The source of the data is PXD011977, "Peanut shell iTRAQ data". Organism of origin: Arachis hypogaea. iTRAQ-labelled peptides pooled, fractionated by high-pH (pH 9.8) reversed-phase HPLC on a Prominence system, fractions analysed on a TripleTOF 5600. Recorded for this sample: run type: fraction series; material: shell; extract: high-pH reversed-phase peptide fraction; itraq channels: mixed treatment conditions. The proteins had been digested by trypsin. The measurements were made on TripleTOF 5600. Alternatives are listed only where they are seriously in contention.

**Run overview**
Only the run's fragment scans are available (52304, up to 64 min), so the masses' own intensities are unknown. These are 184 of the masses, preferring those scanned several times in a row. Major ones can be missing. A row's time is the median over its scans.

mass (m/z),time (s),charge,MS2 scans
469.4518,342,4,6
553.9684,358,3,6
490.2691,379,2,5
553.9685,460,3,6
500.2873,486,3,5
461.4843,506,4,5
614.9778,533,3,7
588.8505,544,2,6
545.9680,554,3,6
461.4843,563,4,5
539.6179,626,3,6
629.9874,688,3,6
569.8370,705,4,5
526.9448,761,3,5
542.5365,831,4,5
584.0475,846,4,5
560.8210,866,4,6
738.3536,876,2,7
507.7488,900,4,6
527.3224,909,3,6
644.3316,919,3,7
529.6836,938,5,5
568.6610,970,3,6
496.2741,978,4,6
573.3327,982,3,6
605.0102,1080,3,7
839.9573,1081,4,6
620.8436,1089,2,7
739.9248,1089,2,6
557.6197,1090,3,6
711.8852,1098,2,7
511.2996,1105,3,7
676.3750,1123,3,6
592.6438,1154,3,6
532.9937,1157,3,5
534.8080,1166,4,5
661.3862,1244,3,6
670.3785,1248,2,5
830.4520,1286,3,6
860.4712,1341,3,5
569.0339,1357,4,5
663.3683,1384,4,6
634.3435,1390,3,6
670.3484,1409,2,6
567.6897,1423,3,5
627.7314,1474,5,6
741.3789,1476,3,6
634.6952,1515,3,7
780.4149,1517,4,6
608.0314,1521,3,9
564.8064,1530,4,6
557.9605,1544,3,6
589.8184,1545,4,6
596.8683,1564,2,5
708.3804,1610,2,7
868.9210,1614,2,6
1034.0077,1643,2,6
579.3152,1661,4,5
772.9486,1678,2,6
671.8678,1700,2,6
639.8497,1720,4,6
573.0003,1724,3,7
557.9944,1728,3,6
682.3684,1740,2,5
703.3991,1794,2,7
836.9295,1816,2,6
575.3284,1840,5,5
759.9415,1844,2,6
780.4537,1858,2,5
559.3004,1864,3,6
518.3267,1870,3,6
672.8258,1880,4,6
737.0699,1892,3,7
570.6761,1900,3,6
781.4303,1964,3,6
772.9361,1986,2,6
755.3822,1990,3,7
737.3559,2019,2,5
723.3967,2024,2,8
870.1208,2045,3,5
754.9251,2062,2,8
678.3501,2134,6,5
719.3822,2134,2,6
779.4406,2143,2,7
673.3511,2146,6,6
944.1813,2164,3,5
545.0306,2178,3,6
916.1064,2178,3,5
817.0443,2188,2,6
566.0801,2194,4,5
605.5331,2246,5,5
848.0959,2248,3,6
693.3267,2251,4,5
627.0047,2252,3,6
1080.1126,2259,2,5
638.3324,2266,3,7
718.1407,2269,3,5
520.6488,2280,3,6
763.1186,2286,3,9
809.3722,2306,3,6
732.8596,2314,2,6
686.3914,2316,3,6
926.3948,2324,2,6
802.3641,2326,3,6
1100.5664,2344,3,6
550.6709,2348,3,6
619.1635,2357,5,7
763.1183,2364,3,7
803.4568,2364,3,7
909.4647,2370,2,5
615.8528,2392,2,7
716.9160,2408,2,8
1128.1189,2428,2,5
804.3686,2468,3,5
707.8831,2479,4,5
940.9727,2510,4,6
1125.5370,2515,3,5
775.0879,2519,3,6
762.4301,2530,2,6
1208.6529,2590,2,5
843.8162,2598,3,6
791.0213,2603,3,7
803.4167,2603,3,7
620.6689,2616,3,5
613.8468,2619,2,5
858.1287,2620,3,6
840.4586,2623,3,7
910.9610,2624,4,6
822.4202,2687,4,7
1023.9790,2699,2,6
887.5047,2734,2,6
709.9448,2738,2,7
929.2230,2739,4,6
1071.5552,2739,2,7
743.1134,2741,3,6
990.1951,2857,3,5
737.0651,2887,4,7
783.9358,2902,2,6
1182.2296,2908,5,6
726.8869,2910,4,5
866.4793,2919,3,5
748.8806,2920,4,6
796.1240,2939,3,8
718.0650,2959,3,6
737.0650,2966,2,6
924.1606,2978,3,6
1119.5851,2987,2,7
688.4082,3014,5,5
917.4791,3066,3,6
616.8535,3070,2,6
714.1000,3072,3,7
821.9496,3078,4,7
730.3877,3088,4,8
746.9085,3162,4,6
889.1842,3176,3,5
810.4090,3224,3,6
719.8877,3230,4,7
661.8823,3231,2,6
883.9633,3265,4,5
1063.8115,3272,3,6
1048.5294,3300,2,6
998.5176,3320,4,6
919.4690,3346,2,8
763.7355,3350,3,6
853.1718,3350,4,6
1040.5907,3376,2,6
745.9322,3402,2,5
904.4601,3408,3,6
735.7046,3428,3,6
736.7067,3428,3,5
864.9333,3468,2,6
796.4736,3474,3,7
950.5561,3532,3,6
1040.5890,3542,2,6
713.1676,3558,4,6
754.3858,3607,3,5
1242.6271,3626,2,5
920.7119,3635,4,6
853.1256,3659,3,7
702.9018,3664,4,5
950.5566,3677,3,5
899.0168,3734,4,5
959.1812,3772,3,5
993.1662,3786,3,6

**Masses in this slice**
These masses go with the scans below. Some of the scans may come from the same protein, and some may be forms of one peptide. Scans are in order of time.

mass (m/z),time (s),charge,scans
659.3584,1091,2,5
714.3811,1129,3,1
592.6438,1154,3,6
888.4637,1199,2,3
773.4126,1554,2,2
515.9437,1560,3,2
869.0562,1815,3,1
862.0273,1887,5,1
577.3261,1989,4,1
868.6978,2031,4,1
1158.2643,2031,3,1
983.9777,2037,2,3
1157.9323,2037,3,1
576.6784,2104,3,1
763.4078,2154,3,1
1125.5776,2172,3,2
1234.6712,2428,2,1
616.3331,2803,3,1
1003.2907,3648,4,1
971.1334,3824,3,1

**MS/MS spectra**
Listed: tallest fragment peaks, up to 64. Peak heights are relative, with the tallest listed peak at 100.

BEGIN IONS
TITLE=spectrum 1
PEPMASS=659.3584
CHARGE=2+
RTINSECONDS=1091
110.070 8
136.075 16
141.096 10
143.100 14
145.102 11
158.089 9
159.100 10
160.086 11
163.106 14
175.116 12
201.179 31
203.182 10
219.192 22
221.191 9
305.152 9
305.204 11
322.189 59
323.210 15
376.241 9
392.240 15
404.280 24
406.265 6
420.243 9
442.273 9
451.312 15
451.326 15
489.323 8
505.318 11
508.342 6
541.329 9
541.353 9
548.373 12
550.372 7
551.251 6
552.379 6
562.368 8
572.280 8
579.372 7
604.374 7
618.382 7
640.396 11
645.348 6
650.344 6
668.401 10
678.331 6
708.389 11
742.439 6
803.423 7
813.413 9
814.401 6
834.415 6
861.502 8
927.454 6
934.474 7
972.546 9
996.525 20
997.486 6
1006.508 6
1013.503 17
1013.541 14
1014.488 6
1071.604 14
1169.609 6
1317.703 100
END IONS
Candidates, best first:
  [iTRAQ8plex]-SIYVGGDFR | 98%
Protein: Complex III subunit II (Ahy_B09g095018, A0A444XCR7)
Peak labels:
y(1) +R	175.116
y(2) +F	322.189
y(5) +GGD	551.251
b(1) +[iTRAQ8plex]-S	392.240
b(2) +I	505.318
b(3) +Y	668.401
b(7)	996.525
y(1)-NH3	158.089
a(3)	640.396
parent-H2O++	650.344
parent	1317.703
immonium Y	136.075

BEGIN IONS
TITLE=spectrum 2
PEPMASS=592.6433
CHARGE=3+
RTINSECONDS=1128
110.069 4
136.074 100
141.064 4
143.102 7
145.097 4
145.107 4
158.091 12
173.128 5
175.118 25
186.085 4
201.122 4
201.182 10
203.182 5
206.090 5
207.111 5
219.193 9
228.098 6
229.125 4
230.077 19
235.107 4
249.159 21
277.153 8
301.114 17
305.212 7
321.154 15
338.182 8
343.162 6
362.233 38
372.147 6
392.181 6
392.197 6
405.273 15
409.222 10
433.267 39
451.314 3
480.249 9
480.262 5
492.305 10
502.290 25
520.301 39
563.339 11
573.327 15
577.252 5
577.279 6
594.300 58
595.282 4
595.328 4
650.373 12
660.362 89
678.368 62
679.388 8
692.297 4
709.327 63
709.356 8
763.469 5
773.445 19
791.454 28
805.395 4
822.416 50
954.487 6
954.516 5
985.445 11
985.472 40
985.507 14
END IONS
Candidates, best first:
  [iTRAQ8plex]-GASASIYLDNAAYR | 50%
  [iTRAQ8plex]-GASASIYIDNAAYR | 50%
Protein: Nucleoside phosphorylase domain-containing protein (Ahy_B10g104911, A0A444X720)
Peak labels (first sequence):
y(1) +R	175.118
y(2) +Y	338.182
y(3) +A	409.222
y(4) +A	480.262
y(5) +N	594.300
y(6) +D	709.327
y(7) +L	822.416
y(8) +Y	985.472
b(1) +[iTRAQ8plex]-G	362.233
b(2) +A	433.267
b(3) +S	520.301
b(5) +AS	678.368
b(6) +I	791.454
b(7) +Y	954.516
y(1)-NH3	158.091
y(2)-NH3	321.154
y(3)-NH3	392.197
y(5)-NH3	577.279
y(6)-NH3	692.297
y(7)-NH3	805.395
b(3)-H2O	502.290
b(4)-H2O	573.327
b(5)-H2O	660.362
b(6)-H2O	773.445
a(2)	405.273
a(3)	492.305
a(5)	650.373
int. SI-CO	173.128
int. NA	186.085
int. SI	201.122
int. AY-CO	207.111
int. DN	230.077
int. AY	235.107
int. IY-CO	249.159
int. IY	277.153
int. DNA	301.114
int. LDN	343.162
int. YLD	392.181
immonium Y	136.074
tag ion	305.212

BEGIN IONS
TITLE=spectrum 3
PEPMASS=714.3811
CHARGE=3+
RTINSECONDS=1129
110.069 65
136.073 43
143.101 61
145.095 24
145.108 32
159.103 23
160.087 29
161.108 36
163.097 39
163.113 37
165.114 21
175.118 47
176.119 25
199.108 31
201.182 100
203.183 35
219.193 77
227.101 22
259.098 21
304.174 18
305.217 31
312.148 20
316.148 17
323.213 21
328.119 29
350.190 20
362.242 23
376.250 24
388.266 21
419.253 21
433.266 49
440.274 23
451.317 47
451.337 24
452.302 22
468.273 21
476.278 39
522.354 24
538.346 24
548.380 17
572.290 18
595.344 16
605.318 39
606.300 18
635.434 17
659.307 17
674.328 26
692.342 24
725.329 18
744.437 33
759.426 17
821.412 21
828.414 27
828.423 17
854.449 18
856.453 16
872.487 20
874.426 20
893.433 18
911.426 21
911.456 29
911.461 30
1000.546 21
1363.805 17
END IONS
Candidates, best first:
  [iTRAQ8plex]-QHEETVLQQGTGLAGIR | 90%
Protein: DNA replication licensing factor MCM6 (Ahy_A04g020726, A0A445DID9)
Peak labels:
y(1) +R	175.118
y(8)	744.437
y(9) +Q	872.487
y(10) +Q	1000.546
b(1) +[iTRAQ8plex]-Q	433.266
b(3)++ +HE	350.190
b(4) +E	828.414
b(5)-H2O	911.456
b(13)-H2O++	854.449
immonium H	110.069

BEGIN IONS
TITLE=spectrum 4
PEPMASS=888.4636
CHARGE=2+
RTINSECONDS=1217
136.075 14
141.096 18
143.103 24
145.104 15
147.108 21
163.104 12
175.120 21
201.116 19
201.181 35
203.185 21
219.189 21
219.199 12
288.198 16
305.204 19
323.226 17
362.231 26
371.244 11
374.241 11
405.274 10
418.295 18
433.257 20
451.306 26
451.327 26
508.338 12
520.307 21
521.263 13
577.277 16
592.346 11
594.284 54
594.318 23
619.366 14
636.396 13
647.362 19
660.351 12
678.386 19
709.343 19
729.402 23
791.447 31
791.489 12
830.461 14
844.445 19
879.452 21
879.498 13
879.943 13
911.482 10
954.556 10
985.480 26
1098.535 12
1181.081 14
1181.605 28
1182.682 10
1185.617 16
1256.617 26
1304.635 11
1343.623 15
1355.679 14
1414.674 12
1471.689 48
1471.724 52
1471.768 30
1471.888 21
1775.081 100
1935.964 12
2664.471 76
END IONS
Candidates, best first:
  [iTRAQ8plex]-GASASIYLDNAAYR | 45%
  [iTRAQ8plex]-GASASIYIDNAAYR | 45%
Protein: Nucleoside phosphorylase domain-containing protein (Ahy_B10g104911, A0A444X720)
Peak labels (first sequence):
y(1) +R	175.120
y(5)	594.284
y(8) +YLD	985.480
y(9) +I	1098.535
y(11) +AS	1256.617
y(12) +S	1343.623
y(13) +A	1414.674
b(1) +[iTRAQ8plex]-G	362.231
b(3) +AS	520.307
b(6) +ASI	791.447
y(5)-NH3	577.277
b(5)-H2O	660.351
a(2)	405.274
parent-H2O++	879.452
parent-NH3++	879.943
immonium Y	136.075

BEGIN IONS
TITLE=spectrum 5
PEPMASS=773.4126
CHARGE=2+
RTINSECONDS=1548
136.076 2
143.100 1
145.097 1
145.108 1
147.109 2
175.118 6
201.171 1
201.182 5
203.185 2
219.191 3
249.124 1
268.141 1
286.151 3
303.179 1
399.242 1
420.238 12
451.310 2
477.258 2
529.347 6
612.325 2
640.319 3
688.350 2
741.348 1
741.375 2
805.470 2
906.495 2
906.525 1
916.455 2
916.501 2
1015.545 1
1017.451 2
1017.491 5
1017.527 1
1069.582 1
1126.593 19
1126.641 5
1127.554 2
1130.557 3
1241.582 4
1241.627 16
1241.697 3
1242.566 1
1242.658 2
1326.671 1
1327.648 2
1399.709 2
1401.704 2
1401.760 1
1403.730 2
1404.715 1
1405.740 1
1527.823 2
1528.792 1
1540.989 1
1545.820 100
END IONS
Candidates, best first:
  [iTRAQ8plex]-DGYTFELIQR | 99%
Protein: Lactoylglutathione lyase (Ahy_A04g021207, A0A445DJL0)
Peak labels:
y(1) +R	175.118
y(2) +Q	303.179
y(4) +LI	529.347
y(6) +FE	805.470
y(7) +T	906.495
y(8) +Y	1069.582
y(9) +G	1126.593
b(1) +[iTRAQ8plex]-D	420.238
b(2) +G	477.258
b(3) +Y	640.319
b(4) +T	741.375
b(6) +FE	1017.491
b(7) +L	1130.557
y(2)-NH3	286.151
y(3)-NH3	399.242
a(3)	612.325
parent	1545.820
immonium Y	136.076

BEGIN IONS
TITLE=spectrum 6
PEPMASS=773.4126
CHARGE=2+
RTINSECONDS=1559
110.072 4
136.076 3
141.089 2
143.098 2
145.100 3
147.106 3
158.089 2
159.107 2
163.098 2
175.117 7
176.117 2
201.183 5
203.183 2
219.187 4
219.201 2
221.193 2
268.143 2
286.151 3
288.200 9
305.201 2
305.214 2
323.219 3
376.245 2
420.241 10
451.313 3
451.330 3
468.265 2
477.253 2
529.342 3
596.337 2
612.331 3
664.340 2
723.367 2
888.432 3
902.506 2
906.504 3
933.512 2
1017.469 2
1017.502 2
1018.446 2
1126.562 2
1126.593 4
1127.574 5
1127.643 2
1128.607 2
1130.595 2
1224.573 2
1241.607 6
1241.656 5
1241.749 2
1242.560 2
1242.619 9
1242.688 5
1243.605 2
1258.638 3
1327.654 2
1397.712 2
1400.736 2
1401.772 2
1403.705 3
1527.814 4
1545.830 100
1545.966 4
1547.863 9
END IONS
Same precursor as scan 5 and at about the same time. Shared peaks include scan 5's b(1), b(2), b(6), y(1), y(4), y(7) and y(9).
Candidates, best first:
  [iTRAQ8plex]-DGYTFELIQR | 99%
Protein: Lactoylglutathione lyase (Ahy_A04g021207, A0A445DJL0)
Peak labels:
y(1) +R	175.117
y(4) +LIQ	529.342
y(7) +TFE	906.504
y(9) +GY	1126.593
b(1) +[iTRAQ8plex]-D	420.241
b(2) +G	477.253
b(5) +YTF	888.432
b(6) +E	1017.469
y(1)-NH3	158.089
y(2)-NH3	286.151
b(4)-H2O	723.367
a(3)	612.331
immonium Y	136.076

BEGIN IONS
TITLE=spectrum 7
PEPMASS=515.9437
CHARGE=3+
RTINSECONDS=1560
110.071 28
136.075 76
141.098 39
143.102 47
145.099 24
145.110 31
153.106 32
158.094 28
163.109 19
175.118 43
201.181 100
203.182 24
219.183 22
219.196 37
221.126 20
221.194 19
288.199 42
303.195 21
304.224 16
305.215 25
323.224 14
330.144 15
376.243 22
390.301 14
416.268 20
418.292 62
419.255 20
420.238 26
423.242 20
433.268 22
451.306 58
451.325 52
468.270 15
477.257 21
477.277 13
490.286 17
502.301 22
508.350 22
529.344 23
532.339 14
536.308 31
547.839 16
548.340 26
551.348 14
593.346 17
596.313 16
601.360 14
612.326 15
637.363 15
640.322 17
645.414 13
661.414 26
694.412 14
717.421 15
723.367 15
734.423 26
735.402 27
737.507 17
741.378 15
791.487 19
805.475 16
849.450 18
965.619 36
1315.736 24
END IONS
Same neutral mass as scan 5, in a different charge state and at about the same time. Shared peaks include that scan's b(1), b(2), b(3), y(1) and y(4).
Candidates, best first:
  [iTRAQ8plex]-DGYTFELIQR | 90%
Protein: Lactoylglutathione lyase (Ahy_A04g021207, A0A445DJL0)
Peak labels:
y(1) +R	175.118
y(4) +LIQ	529.344
b(1) +[iTRAQ8plex]-D	420.238
b(2) +G	477.257
b(3) +Y	640.322
y(1)-NH3	158.094
a(3)	612.326
immonium Y	136.075

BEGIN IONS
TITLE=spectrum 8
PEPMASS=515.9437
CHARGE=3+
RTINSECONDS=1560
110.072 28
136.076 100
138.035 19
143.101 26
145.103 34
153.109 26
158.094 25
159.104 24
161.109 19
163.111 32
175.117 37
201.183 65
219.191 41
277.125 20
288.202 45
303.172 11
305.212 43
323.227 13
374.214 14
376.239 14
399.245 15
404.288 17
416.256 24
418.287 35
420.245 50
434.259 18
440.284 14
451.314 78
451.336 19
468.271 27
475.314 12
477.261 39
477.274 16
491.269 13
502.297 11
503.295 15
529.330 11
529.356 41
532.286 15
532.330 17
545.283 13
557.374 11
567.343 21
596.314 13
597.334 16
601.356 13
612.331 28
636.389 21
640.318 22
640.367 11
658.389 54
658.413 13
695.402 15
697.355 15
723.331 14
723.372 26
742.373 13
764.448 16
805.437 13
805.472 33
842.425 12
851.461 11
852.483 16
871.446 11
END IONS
Same precursor as scan 7 and at about the same time. Shared peaks include that scan's b(1), b(2), b(3), y(1) and y(4).
Candidates, best first:
  [iTRAQ8plex]-DGYTFELIQR | 99%
Protein: Lactoylglutathione lyase (Ahy_A04g021207, A0A445DJL0)
Peak labels:
y(1) +R	175.117
y(2) +Q	303.172
y(3) +I	416.256
y(4) +L	529.356
y(5) +E	658.389
y(6) +F	805.472
b(1) +[iTRAQ8plex]-D	420.245
b(2) +G	477.261
b(3) +Y	640.318
y(1)-NH3	158.094
y(5)-H2O	640.367
b(4)-H2O	723.372
a(3)	612.331
immonium Y	136.076
tag ion	305.212

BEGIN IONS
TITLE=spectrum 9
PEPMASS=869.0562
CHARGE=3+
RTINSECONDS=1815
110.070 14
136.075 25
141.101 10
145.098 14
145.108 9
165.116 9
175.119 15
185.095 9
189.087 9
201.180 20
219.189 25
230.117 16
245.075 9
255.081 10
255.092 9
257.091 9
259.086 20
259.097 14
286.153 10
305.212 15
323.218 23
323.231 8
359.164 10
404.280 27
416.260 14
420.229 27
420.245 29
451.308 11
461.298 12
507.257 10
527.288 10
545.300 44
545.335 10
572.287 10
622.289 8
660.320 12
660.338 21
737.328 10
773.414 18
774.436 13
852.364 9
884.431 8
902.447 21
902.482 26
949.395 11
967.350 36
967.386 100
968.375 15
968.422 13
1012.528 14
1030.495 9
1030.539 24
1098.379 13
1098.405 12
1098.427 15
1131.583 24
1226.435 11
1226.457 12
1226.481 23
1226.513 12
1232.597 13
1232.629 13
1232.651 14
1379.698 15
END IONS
Candidates, best first:
  [iTRAQ8plex]-DSDDDDMQFTTQELDEIQR | 99%
Protein: DNA replication licensing factor MCM6 (Ahy_A04g020726, A0A445DID9)
Peak labels:
y(1) +R	175.119
y(3) +IQ	416.260
y(4) +E	545.300
y(5) +D	660.338
y(6) +L	773.414
y(7) +E	902.447
y(9) +TQ	1131.583
y(10) +T	1232.597
y(11) +F	1379.698
b(1) +[iTRAQ8plex]-D	420.245
b(3) +SD	622.289
b(4) +D	737.328
b(5) +D	852.364
b(6) +D	967.386
b(7) +M	1098.427
b(8) +Q	1226.481
y(2)-NH3	286.153
y(4)-H2O	527.288
y(7)-H2O	884.431
y(8)-NH3++	507.257
tag ion	305.212

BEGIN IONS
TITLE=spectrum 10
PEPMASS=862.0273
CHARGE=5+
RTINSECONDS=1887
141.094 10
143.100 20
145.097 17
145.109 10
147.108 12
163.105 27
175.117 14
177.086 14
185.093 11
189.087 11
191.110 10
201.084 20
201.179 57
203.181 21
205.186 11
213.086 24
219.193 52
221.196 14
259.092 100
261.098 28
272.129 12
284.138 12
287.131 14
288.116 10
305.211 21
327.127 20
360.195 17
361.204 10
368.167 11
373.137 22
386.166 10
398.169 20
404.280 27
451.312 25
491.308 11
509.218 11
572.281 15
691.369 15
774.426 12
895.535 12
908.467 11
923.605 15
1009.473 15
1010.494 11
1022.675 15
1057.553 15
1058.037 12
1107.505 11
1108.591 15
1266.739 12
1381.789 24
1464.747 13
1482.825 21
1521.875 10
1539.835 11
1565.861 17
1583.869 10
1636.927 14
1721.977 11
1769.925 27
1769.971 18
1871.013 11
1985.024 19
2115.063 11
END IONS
Candidates, best first:
  [iTRAQ8plex]-VSK[iTRAQ8plex]VEDDTTADTNEAIEAAEETDK[iTRAQ8plex]EPDNAQTG | 90%
Protein: FHA domain-containing protein (Ahy_B04g068997, A0A444ZBC4)
Peak labels:
y(2) +TG	177.086
b(1) +[iTRAQ8plex]-V	404.280
b(2) +S	491.308
b(3) +K[iTRAQ8plex]	923.605
b(4) +V	1022.675
b(6) +ED	1266.739
b(7) +D	1381.789
b(8) +T	1482.825
b(9) +T	1583.869
b(11) +AD	1769.925
b(12) +T	1871.013
b(13) +N	1985.024
b(14)++ +E	1057.553
b(22)++	1464.747
y(3)-H2O	287.131
y(3)-NH3	288.116
b(9)-H2O	1565.861
b(10)-H2O	1636.927
int. PDN	327.127
int. DK[iTRAQ8plex]EP	774.426
tag ion	305.211

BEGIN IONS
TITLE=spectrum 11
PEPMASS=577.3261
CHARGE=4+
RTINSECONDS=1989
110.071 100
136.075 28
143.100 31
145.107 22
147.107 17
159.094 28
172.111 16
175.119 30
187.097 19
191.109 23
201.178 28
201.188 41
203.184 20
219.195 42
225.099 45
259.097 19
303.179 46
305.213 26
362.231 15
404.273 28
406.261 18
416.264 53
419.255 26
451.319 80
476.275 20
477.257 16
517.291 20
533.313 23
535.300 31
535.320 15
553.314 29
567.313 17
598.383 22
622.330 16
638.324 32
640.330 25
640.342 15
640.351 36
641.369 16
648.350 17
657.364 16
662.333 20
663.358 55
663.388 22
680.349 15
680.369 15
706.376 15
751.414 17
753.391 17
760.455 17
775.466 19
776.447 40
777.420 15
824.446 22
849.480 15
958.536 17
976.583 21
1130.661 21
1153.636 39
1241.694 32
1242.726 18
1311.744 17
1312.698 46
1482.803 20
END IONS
Candidates, best first:
  [iTRAQ8plex]-TEQLLSHQAVAAISHIAGR | 99%
Protein: Ubiquitin-like domain-containing protein (Ahy_B06g079786, A0A444YG33)
Peak labels:
y(1) +R	175.119
y(3) +AG	303.179
y(4) +I	416.264
y(5) +H	553.314
y(6) +S	640.351
y(11)++	533.313
b(1) +[iTRAQ8plex]-T	406.261
b(2) +E	535.300
b(3) +Q	663.358
b(4) +L	776.447
b(8)	1241.694
b(9) +A	1312.698
b(11) +VA	1482.803
b(12)++ +A	777.420
y(6)-H2O	622.330
y(10)-H2O	976.583
y(13)-NH3++	657.364
b(2)-H2O	517.291
b(6)-H2O	958.536
b(9)-NH3++	648.350
immonium H	110.071
tag ion	305.213

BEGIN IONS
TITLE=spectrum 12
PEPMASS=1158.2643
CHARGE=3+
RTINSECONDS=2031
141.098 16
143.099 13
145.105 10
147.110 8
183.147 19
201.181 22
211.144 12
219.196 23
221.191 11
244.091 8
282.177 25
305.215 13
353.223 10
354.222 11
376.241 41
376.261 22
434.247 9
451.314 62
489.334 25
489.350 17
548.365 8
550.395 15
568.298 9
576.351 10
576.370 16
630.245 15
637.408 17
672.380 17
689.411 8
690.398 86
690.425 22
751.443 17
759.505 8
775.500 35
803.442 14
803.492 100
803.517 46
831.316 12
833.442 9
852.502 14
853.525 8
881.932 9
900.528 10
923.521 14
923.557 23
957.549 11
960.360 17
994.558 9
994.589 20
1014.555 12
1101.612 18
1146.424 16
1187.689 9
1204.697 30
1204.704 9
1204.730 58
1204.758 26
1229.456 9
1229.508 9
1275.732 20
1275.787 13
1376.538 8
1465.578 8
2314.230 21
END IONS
Candidates, best first:
  [iTRAQ8plex]-ALSNLPGGSSEDSNEADTFAPLAATNSVK[iTRAQ8plex] with an M+1 precursor | 95%
Protein: a variant or close relative of Nucleoside phosphorylase domain-containing protein (Ahy_B10g104911, A0A444X720)
Peak labels:
y(1) +K[iTRAQ8plex]	451.314
y(2) +V	550.395
y(3) +S	637.408
y(4)++ +N	376.241
y(5) +T	852.502
y(6) +A	923.557
y(7) +A	994.589
y(9) +PL	1204.730
b(2) +[iTRAQ8plex]-AL	489.334
b(3) +S	576.370
b(4) +N	690.398
b(5) +L	803.492
b(6) +P	900.528
b(7) +G	957.549
b(9) +GS	1101.612
y(9)-NH3	1187.689
a(3)	548.365
a(5)	775.500
int. LP	211.144
int. NE	244.091
tag ion	305.215

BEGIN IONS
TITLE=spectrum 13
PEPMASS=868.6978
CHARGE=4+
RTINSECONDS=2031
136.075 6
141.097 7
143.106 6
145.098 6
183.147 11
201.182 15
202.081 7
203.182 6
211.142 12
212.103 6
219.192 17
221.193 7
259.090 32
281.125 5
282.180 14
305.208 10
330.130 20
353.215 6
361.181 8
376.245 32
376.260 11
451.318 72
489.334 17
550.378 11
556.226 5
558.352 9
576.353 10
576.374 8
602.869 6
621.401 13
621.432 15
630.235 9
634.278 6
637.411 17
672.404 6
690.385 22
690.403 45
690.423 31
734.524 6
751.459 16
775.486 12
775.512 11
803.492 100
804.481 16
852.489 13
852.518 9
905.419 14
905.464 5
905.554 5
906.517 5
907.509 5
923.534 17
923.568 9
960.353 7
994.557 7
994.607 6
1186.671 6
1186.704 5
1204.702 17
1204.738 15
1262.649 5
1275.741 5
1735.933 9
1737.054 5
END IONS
Candidates, best first:
  [iTRAQ8plex]-ALSNLPGGSSEDSNEADTFAPLAATNSVK[iTRAQ8plex] | 90%
Protein: a variant or close relative of Nucleoside phosphorylase domain-containing protein (Ahy_B10g104911, A0A444X720)
Peak labels:
y(1) +K[iTRAQ8plex]	451.318
y(2) +V	550.378
y(3) +S	637.411
y(4) +N	751.459
y(5) +T	852.518
y(6) +A	923.534
y(9) +PLA	1204.738
y(9)++	602.869
y(10) +A	1275.741
b(1) +[iTRAQ8plex]-A	376.245
b(2) +L	489.334
b(3) +S	576.374
b(4) +N	690.403
b(5) +L	803.492
y(6)-H2O	905.554
y(6)-NH3	906.517
y(9)-H2O	1186.704
b(3)-H2O	558.352
b(4)-H2O	672.404
int. LP-CO	183.147
int. SN	202.081
int. LP	211.142
int. PGG	212.103
int. APL	282.180
int. APLA	353.215

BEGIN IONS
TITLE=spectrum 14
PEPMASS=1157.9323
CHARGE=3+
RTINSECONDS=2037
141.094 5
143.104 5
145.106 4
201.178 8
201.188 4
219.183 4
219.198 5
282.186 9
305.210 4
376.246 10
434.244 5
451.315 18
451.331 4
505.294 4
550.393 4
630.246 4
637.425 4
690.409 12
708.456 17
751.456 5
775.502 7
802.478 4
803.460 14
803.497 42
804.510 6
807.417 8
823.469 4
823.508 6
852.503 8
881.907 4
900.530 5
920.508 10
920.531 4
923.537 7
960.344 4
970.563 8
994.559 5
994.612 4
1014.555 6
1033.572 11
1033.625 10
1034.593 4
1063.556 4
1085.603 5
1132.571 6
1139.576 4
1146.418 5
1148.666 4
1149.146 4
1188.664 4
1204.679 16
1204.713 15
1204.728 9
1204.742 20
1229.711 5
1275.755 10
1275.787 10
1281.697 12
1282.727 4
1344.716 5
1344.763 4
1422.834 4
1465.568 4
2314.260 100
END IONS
The same neutral mass as scan 13, in a different charge state and at about the same time. Recurring here: scan 13's b(5), y(1), y(3), y(4), y(5), y(6), y(9) and y(10).
Candidates, best first:
  [iTRAQ8plex]-ALSNLPGGSSEDSNEADTFAPLAATNSVK[iTRAQ8plex] | 99%
Protein: a variant or close relative of Nucleoside phosphorylase domain-containing protein (Ahy_B10g104911, A0A444X720)
Peak labels:
y(1) +K[iTRAQ8plex]	451.315
y(2) +V	550.393
y(3) +S	637.425
y(4) +N	751.456
y(5) +T	852.503
y(6) +A	923.537
y(9) +PLA	1204.713
y(10) +A	1275.755
y(11) +F	1422.834
b(1) +[iTRAQ8plex]-A	376.246
b(4) +LSN	690.409
b(5) +L	803.497
b(6) +P	900.530
b(10)	1188.664
tag ion	305.210

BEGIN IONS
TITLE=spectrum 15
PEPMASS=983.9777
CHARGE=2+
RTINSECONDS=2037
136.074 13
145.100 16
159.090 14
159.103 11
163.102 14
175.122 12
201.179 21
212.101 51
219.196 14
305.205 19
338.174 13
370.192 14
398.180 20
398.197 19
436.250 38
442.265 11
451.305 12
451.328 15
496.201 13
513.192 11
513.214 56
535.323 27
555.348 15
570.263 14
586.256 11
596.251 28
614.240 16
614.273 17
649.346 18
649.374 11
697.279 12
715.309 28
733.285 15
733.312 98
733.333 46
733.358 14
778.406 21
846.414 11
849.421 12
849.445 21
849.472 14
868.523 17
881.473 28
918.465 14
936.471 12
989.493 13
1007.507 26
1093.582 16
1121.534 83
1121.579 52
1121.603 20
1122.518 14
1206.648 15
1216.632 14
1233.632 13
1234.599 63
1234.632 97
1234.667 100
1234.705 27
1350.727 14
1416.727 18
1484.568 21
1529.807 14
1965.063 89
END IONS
Candidates, best first:
  [iTRAQ8plex]-MVNEASANIPNWDTT | 99%
Protein: Hydroxyproline O-arabinosyltransferase-like domain-containing protein (Ahy_A08g040542, A0A445C049)
Peak labels:
y(6)	733.312
b(1) +[iTRAQ8plex]-M	436.250
b(2) +V	535.323
b(3) +N	649.374
b(4) +E	778.406
b(5) +A	849.445
b(6) +S	936.471
b(7) +A	1007.507
b(8) +N	1121.534
b(9) +I	1234.632
y(6)-H2O	715.309
b(6)-H2O	918.465
b(7)-H2O	989.493
b(9)-H2O	1216.632
a(9)	1206.648
int. PNW	398.180
immonium W	159.090

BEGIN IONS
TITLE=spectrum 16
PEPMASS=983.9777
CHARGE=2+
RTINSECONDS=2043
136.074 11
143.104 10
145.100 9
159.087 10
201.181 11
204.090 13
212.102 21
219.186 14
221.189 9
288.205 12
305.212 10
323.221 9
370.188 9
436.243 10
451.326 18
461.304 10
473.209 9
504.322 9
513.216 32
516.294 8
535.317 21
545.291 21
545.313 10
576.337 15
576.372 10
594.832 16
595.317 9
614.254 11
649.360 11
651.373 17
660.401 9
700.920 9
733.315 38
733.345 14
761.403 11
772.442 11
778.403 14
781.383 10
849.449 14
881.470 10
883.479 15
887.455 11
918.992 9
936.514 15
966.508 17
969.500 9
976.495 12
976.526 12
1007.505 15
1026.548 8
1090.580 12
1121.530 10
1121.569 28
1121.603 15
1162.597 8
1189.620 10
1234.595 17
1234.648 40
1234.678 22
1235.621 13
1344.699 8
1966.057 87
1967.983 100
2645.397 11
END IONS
The same precursor as scan 15 and at about the same time. Recurring here: that scan's b(2), b(3), b(4), b(5), b(7), b(9) and y(6).
Candidates, best first:
  [iTRAQ8plex]-MVNEASANIPNWDTT | 99%
Protein: Hydroxyproline O-arabinosyltransferase-like domain-containing protein (Ahy_A08g040542, A0A445C049)
Peak labels:
y(6)	733.315
b(2) +[iTRAQ8plex]-MV	535.317
b(3) +N	649.360
b(4) +E	778.403
b(5) +A	849.449
b(7) +SA	1007.505
b(8) +N	1121.569
b(9) +I	1234.648
tag ion	305.212

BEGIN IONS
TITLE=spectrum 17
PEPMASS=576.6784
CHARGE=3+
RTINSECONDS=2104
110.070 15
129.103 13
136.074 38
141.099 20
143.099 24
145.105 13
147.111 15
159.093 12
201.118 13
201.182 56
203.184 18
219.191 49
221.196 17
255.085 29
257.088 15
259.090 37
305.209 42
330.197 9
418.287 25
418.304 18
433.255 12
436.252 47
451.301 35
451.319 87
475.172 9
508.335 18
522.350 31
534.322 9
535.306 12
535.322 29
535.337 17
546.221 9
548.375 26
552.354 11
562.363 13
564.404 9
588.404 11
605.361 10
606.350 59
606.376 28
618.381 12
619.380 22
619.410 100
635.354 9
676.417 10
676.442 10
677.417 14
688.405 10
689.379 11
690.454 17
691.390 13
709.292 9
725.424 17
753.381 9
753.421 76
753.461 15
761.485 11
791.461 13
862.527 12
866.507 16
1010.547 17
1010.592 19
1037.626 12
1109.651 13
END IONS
Candidates, best first:
  [iTRAQ8plex]-MVAFISGVPAK[iTRAQ8plex] | 99%
Protein: Glycylpeptide N-tetradecanoyltransferase (Ahy_A09g046049, A0A445BNR8)
Peak labels:
y(1) +K[iTRAQ8plex]	451.319
y(2) +A	522.350
y(3) +P	619.410
y(6) +SGV	862.527
b(1) +[iTRAQ8plex]-M	436.252
b(2) +V	535.322
b(3) +A	606.350
b(4) +F	753.421
b(5) +I	866.507
b(7) +SG	1010.547
b(8) +V	1109.651
a(4)	725.424

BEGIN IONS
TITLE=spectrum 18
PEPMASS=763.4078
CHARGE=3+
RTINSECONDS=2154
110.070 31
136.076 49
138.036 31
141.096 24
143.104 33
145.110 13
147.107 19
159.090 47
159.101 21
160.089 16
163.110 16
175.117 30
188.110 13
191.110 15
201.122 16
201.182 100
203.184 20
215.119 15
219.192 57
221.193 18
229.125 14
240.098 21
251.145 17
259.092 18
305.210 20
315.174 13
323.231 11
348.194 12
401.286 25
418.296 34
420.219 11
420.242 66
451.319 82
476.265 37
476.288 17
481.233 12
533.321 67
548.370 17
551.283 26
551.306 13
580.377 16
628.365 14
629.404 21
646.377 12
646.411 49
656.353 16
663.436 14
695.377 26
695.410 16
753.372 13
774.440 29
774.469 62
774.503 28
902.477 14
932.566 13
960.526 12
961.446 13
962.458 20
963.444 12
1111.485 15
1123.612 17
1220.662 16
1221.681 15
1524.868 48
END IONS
Candidates, best first:
  [iTRAQ8plex]-DLIQWYVDQQN[Deamidated]EK[iTRAQ8plex] | 65%
  [iTRAQ8plex]-DLIQWYVDQQNEK[iTRAQ8plex] with an M+1 precursor | 25%
Protein: DNA replication licensing factor MCM6 (Ahy_A04g020726, A0A445DID9)
Peak labels (first sequence):
y(1) +K[iTRAQ8plex]	451.319
y(3) +N[Deamidated]E	695.377
y(3)++	348.194
y(5)++ +QQ	476.265
b(1) +[iTRAQ8plex]-D	420.242
b(2) +L	533.321
b(3) +I	646.411
b(4) +Q	774.469
b(6) +WY	1123.612
immonium Y	136.076
immonium W	159.090

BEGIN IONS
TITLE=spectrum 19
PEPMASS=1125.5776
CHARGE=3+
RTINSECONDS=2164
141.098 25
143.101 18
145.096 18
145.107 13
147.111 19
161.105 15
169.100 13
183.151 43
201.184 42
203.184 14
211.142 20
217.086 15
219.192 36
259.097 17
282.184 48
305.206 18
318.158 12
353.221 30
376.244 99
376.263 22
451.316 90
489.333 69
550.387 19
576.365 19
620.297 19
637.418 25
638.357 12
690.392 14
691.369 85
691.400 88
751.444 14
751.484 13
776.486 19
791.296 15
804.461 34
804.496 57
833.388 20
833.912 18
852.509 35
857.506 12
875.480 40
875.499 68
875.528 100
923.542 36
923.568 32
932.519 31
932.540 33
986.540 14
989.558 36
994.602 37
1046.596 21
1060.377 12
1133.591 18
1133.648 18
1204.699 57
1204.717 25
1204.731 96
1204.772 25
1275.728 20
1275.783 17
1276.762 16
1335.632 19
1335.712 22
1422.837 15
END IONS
Candidates, best first:
  [iTRAQ8plex]-ALSDLAGGGSSDSNEADTFAPLAATNSVK[iTRAQ8plex] | 99%
Protein: Nucleoside phosphorylase domain-containing protein (Ahy_B10g104911, A0A444X720)
Peak labels:
y(1) +K[iTRAQ8plex]	451.316
y(2) +V	550.387
y(3) +S	637.418
y(5) +TN	852.509
y(6) +A	923.542
y(7) +A	994.602
y(9) +PL	1204.717
y(11) +FA	1422.837
b(1) +[iTRAQ8plex]-A	376.244
b(2) +L	489.333
b(3) +S	576.365
b(4) +D	691.400
b(6) +LA	875.528
b(7) +G	932.540
b(8) +G	989.558
b(9) +G	1046.596
b(10) +S	1133.591
b(6)-H2O	857.506
int. APL	282.184

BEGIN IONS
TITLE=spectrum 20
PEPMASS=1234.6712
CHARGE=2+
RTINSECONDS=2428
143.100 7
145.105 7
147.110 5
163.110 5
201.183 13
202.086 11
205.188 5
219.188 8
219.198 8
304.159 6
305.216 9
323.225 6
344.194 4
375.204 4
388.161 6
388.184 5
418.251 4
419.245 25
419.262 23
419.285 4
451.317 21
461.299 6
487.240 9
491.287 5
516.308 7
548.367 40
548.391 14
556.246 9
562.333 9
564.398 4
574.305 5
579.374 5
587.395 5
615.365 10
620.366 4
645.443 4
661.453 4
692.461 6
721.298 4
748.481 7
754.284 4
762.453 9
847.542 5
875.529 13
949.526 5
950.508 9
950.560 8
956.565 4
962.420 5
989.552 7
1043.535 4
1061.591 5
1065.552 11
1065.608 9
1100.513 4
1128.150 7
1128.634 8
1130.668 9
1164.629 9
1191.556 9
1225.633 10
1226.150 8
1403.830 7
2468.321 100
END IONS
Candidates, best first:
  [iTRAQ8plex]-NPVFLNWEVN[Deamidated]EELQK[iTRAQ8plex] | 50%
  [iTRAQ8plex]-NPVFLNWEVNEELQK[iTRAQ8plex] with an M+1 precursor | 45%
Protein: Complex III subunit II (Ahy_B09g095018, A0A444XCR7)
Peak labels (first sequence):
y(1) +K[iTRAQ8plex]	451.317
y(2) +Q	579.374
y(3) +L	692.461
y(5) +EE	950.560
y(6) +N[Deamidated]	1065.552
y(7) +V	1164.629
b(1) +[iTRAQ8plex]-N	419.262
b(2) +P	516.308
b(3) +V	615.365
b(4) +F	762.453
b(5) +L	875.529
y(7)-NH3++	574.305
parent-NH3++	1226.150
parent	2468.321
int. PVF	344.194
int. FLN	375.204

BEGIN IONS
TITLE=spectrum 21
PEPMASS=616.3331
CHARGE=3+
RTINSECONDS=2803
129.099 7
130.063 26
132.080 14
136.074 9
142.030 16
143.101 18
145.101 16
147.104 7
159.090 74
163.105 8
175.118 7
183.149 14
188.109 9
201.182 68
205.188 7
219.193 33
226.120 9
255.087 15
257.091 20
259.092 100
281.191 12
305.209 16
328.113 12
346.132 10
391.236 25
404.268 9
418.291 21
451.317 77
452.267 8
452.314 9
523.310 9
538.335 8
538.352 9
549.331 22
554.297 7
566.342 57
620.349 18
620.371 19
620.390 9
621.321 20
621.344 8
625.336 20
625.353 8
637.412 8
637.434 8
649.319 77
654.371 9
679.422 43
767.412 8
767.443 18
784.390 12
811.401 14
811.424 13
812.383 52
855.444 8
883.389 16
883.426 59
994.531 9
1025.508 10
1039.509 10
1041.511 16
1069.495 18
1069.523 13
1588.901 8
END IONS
Candidates, best first: unidentified

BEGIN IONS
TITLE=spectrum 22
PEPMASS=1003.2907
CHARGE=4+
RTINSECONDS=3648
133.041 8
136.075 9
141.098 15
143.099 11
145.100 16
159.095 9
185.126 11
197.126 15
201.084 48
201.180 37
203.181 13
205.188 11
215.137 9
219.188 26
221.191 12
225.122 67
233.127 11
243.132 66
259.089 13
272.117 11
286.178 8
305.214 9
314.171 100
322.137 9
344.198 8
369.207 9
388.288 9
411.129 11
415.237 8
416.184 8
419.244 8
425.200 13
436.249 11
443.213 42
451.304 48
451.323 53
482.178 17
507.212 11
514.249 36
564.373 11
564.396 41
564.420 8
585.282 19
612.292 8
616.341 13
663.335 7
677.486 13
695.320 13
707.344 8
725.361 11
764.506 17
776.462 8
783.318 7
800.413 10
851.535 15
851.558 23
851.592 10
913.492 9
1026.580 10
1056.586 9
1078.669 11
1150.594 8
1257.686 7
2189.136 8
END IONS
Candidates, best first:
  [Acetyl]-SIAEAAC[Carbamidomethyl]SYAVMILHDDK[iTRAQ8plex]LPVTAENISSLLK[iTRAQ8plex] | 90%
Protein: 60S acidic ribosomal protein (Ahy_A06g027731, A0A445CPM4)
Peak labels:
y(1) +K[iTRAQ8plex]	451.323
y(2) +L	564.396
y(3) +L	677.486
y(4) +S	764.506
y(5) +S	851.558
y(7) +NI	1078.669
b(2) +[Acetyl]-SI	243.132
b(3) +A	314.171
b(4) +E	443.213
b(5) +A	514.249
b(6) +A	585.282
b(2)-H2O	225.122
b(4)-H2O	425.200
a(2)	215.137
a(3)	286.178
int. PV	197.126
int. AE	201.084
int. SYA	322.137
int. VMI	344.198
int. C[Carbamidomethyl]SY	411.129
int. AVMI	415.237
int. PVTAEN	612.292
int. HDDK[iTRAQ8plex]	800.413
immonium C(cam)	133.041
immonium Y	136.075
tag ion	305.214

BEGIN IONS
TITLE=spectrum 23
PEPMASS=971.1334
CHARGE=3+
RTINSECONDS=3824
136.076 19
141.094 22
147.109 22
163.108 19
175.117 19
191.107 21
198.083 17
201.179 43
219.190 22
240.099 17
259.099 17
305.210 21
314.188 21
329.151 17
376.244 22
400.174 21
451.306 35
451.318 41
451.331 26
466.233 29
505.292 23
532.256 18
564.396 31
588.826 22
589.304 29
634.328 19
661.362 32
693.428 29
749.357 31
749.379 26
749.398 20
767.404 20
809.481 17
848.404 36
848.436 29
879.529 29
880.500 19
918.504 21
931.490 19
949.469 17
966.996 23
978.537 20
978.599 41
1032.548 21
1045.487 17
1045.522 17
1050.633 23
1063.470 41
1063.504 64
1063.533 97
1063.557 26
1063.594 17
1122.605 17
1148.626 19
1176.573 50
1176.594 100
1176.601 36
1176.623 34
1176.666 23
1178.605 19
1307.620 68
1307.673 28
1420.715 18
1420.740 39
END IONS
Candidates, best first: no reliable match

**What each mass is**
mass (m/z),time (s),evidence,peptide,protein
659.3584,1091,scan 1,[iTRAQ8plex]-SIYVGGDFR,Complex III subunit II (A0A444XCR7)
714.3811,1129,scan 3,[iTRAQ8plex]-QHEETVLQQGTGLAGIR,DNA replication licensing factor MCM6 (A0A445DID9)
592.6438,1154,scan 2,[iTRAQ8plex]-GASASIYLDNAAYR (I or L uncertain),Nucleoside phosphorylase domain-containing protein (A0A444X720)
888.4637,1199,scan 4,[iTRAQ8plex]-GASASIYLDNAAYR (I or L uncertain),Nucleoside phosphorylase domain-containing protein (A0A444X720)
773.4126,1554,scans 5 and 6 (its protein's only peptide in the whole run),[iTRAQ8plex]-DGYTFELIQR,Lactoylglutathione lyase (A0A445DJL0) (rests on one peptide)
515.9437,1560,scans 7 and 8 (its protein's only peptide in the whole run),[iTRAQ8plex]-DGYTFELIQR,Lactoylglutathione lyase (A0A445DJL0) (rests on one peptide)
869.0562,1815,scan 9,[iTRAQ8plex]-DSDDDDMQFTTQELDEIQR,DNA replication licensing factor MCM6 (A0A445DID9)
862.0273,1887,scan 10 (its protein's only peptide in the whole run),[iTRAQ8plex]-VSK[iTRAQ8plex]VEDDTTADTNEAIEAAEETDK[iTRAQ8plex]EPDNAQTG,FHA domain-containing protein (A0A444ZBC4) (rests on one peptide)
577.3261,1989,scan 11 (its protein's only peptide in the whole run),[iTRAQ8plex]-TEQLLSHQAVAAISHIAGR,Ubiquitin-like domain-containing protein (A0A444YG33) (rests on one peptide)
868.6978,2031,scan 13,[iTRAQ8plex]-ALSNLPGGSSEDSNEADTFAPLAATNSVK[iTRAQ8plex],a variant or close relative of Nucleoside phosphorylase domain-containing protein (A0A444X720)
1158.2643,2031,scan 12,[iTRAQ8plex]-ALSNLPGGSSEDSNEADTFAPLAATNSVK[iTRAQ8plex] with an M+1 precursor,a variant or close relative of Nucleoside phosphorylase domain-containing protein (A0A444X720)
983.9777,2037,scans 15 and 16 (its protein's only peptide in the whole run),[iTRAQ8plex]-MVNEASANIPNWDTT,Hydroxyproline O-arabinosyltransferase-like domain-containing protein (A0A445C049) (rests on one peptide)
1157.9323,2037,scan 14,[iTRAQ8plex]-ALSNLPGGSSEDSNEADTFAPLAATNSVK[iTRAQ8plex],a variant or close relative of Nucleoside phosphorylase domain-containing protein (A0A444X720)
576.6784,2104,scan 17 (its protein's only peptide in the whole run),[iTRAQ8plex]-MVAFISGVPAK[iTRAQ8plex],Glycylpeptide N-tetradecanoyltransferase (A0A445BNR8) (rests on one peptide)
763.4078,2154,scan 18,[iTRAQ8plex]-DLIQWYVDQQN[Deamidated]EK[iTRAQ8plex] (uncertain),DNA replication licensing factor MCM6 (A0A445DID9)
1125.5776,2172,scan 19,[iTRAQ8plex]-ALSDLAGGGSSDSNEADTFAPLAATNSVK[iTRAQ8plex],Nucleoside phosphorylase domain-containing protein (A0A444X720)
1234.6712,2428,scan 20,[iTRAQ8plex]-NPVFLNWEVN[Deamidated]EELQK[iTRAQ8plex] (uncertain),Complex III subunit II (A0A444XCR7)
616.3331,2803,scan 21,unknown,-
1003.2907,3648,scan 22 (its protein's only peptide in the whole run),[Acetyl]-SIAEAAC[Carbamidomethyl]SYAVMILHDDK[iTRAQ8plex]LPVTAENISSLLK[iTRAQ8plex],60S acidic ribosomal protein (A0A445CPM4) (rests on one peptide)
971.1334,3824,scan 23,unknown,-

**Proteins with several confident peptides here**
- Scans 1 and 20: 2 peptides of Complex III subunit II (Ahy_B09g095018, A0A444XCR7). These scans cover residues 182-196 and 291-299 of its 506 residues.
- Scans 2, 4, 12, 13, 14 and 19: 3 peptides of Nucleoside phosphorylase domain-containing protein (Ahy_B10g104911, A0A444X720) or of its close relatives.
- Scans 3, 9 and 18: 3 peptides of DNA replication licensing factor MCM6 (Ahy_A04g020726, A0A445DID9). These scans cover residues 318-336, 739-755 and 758-770 of its 835 residues.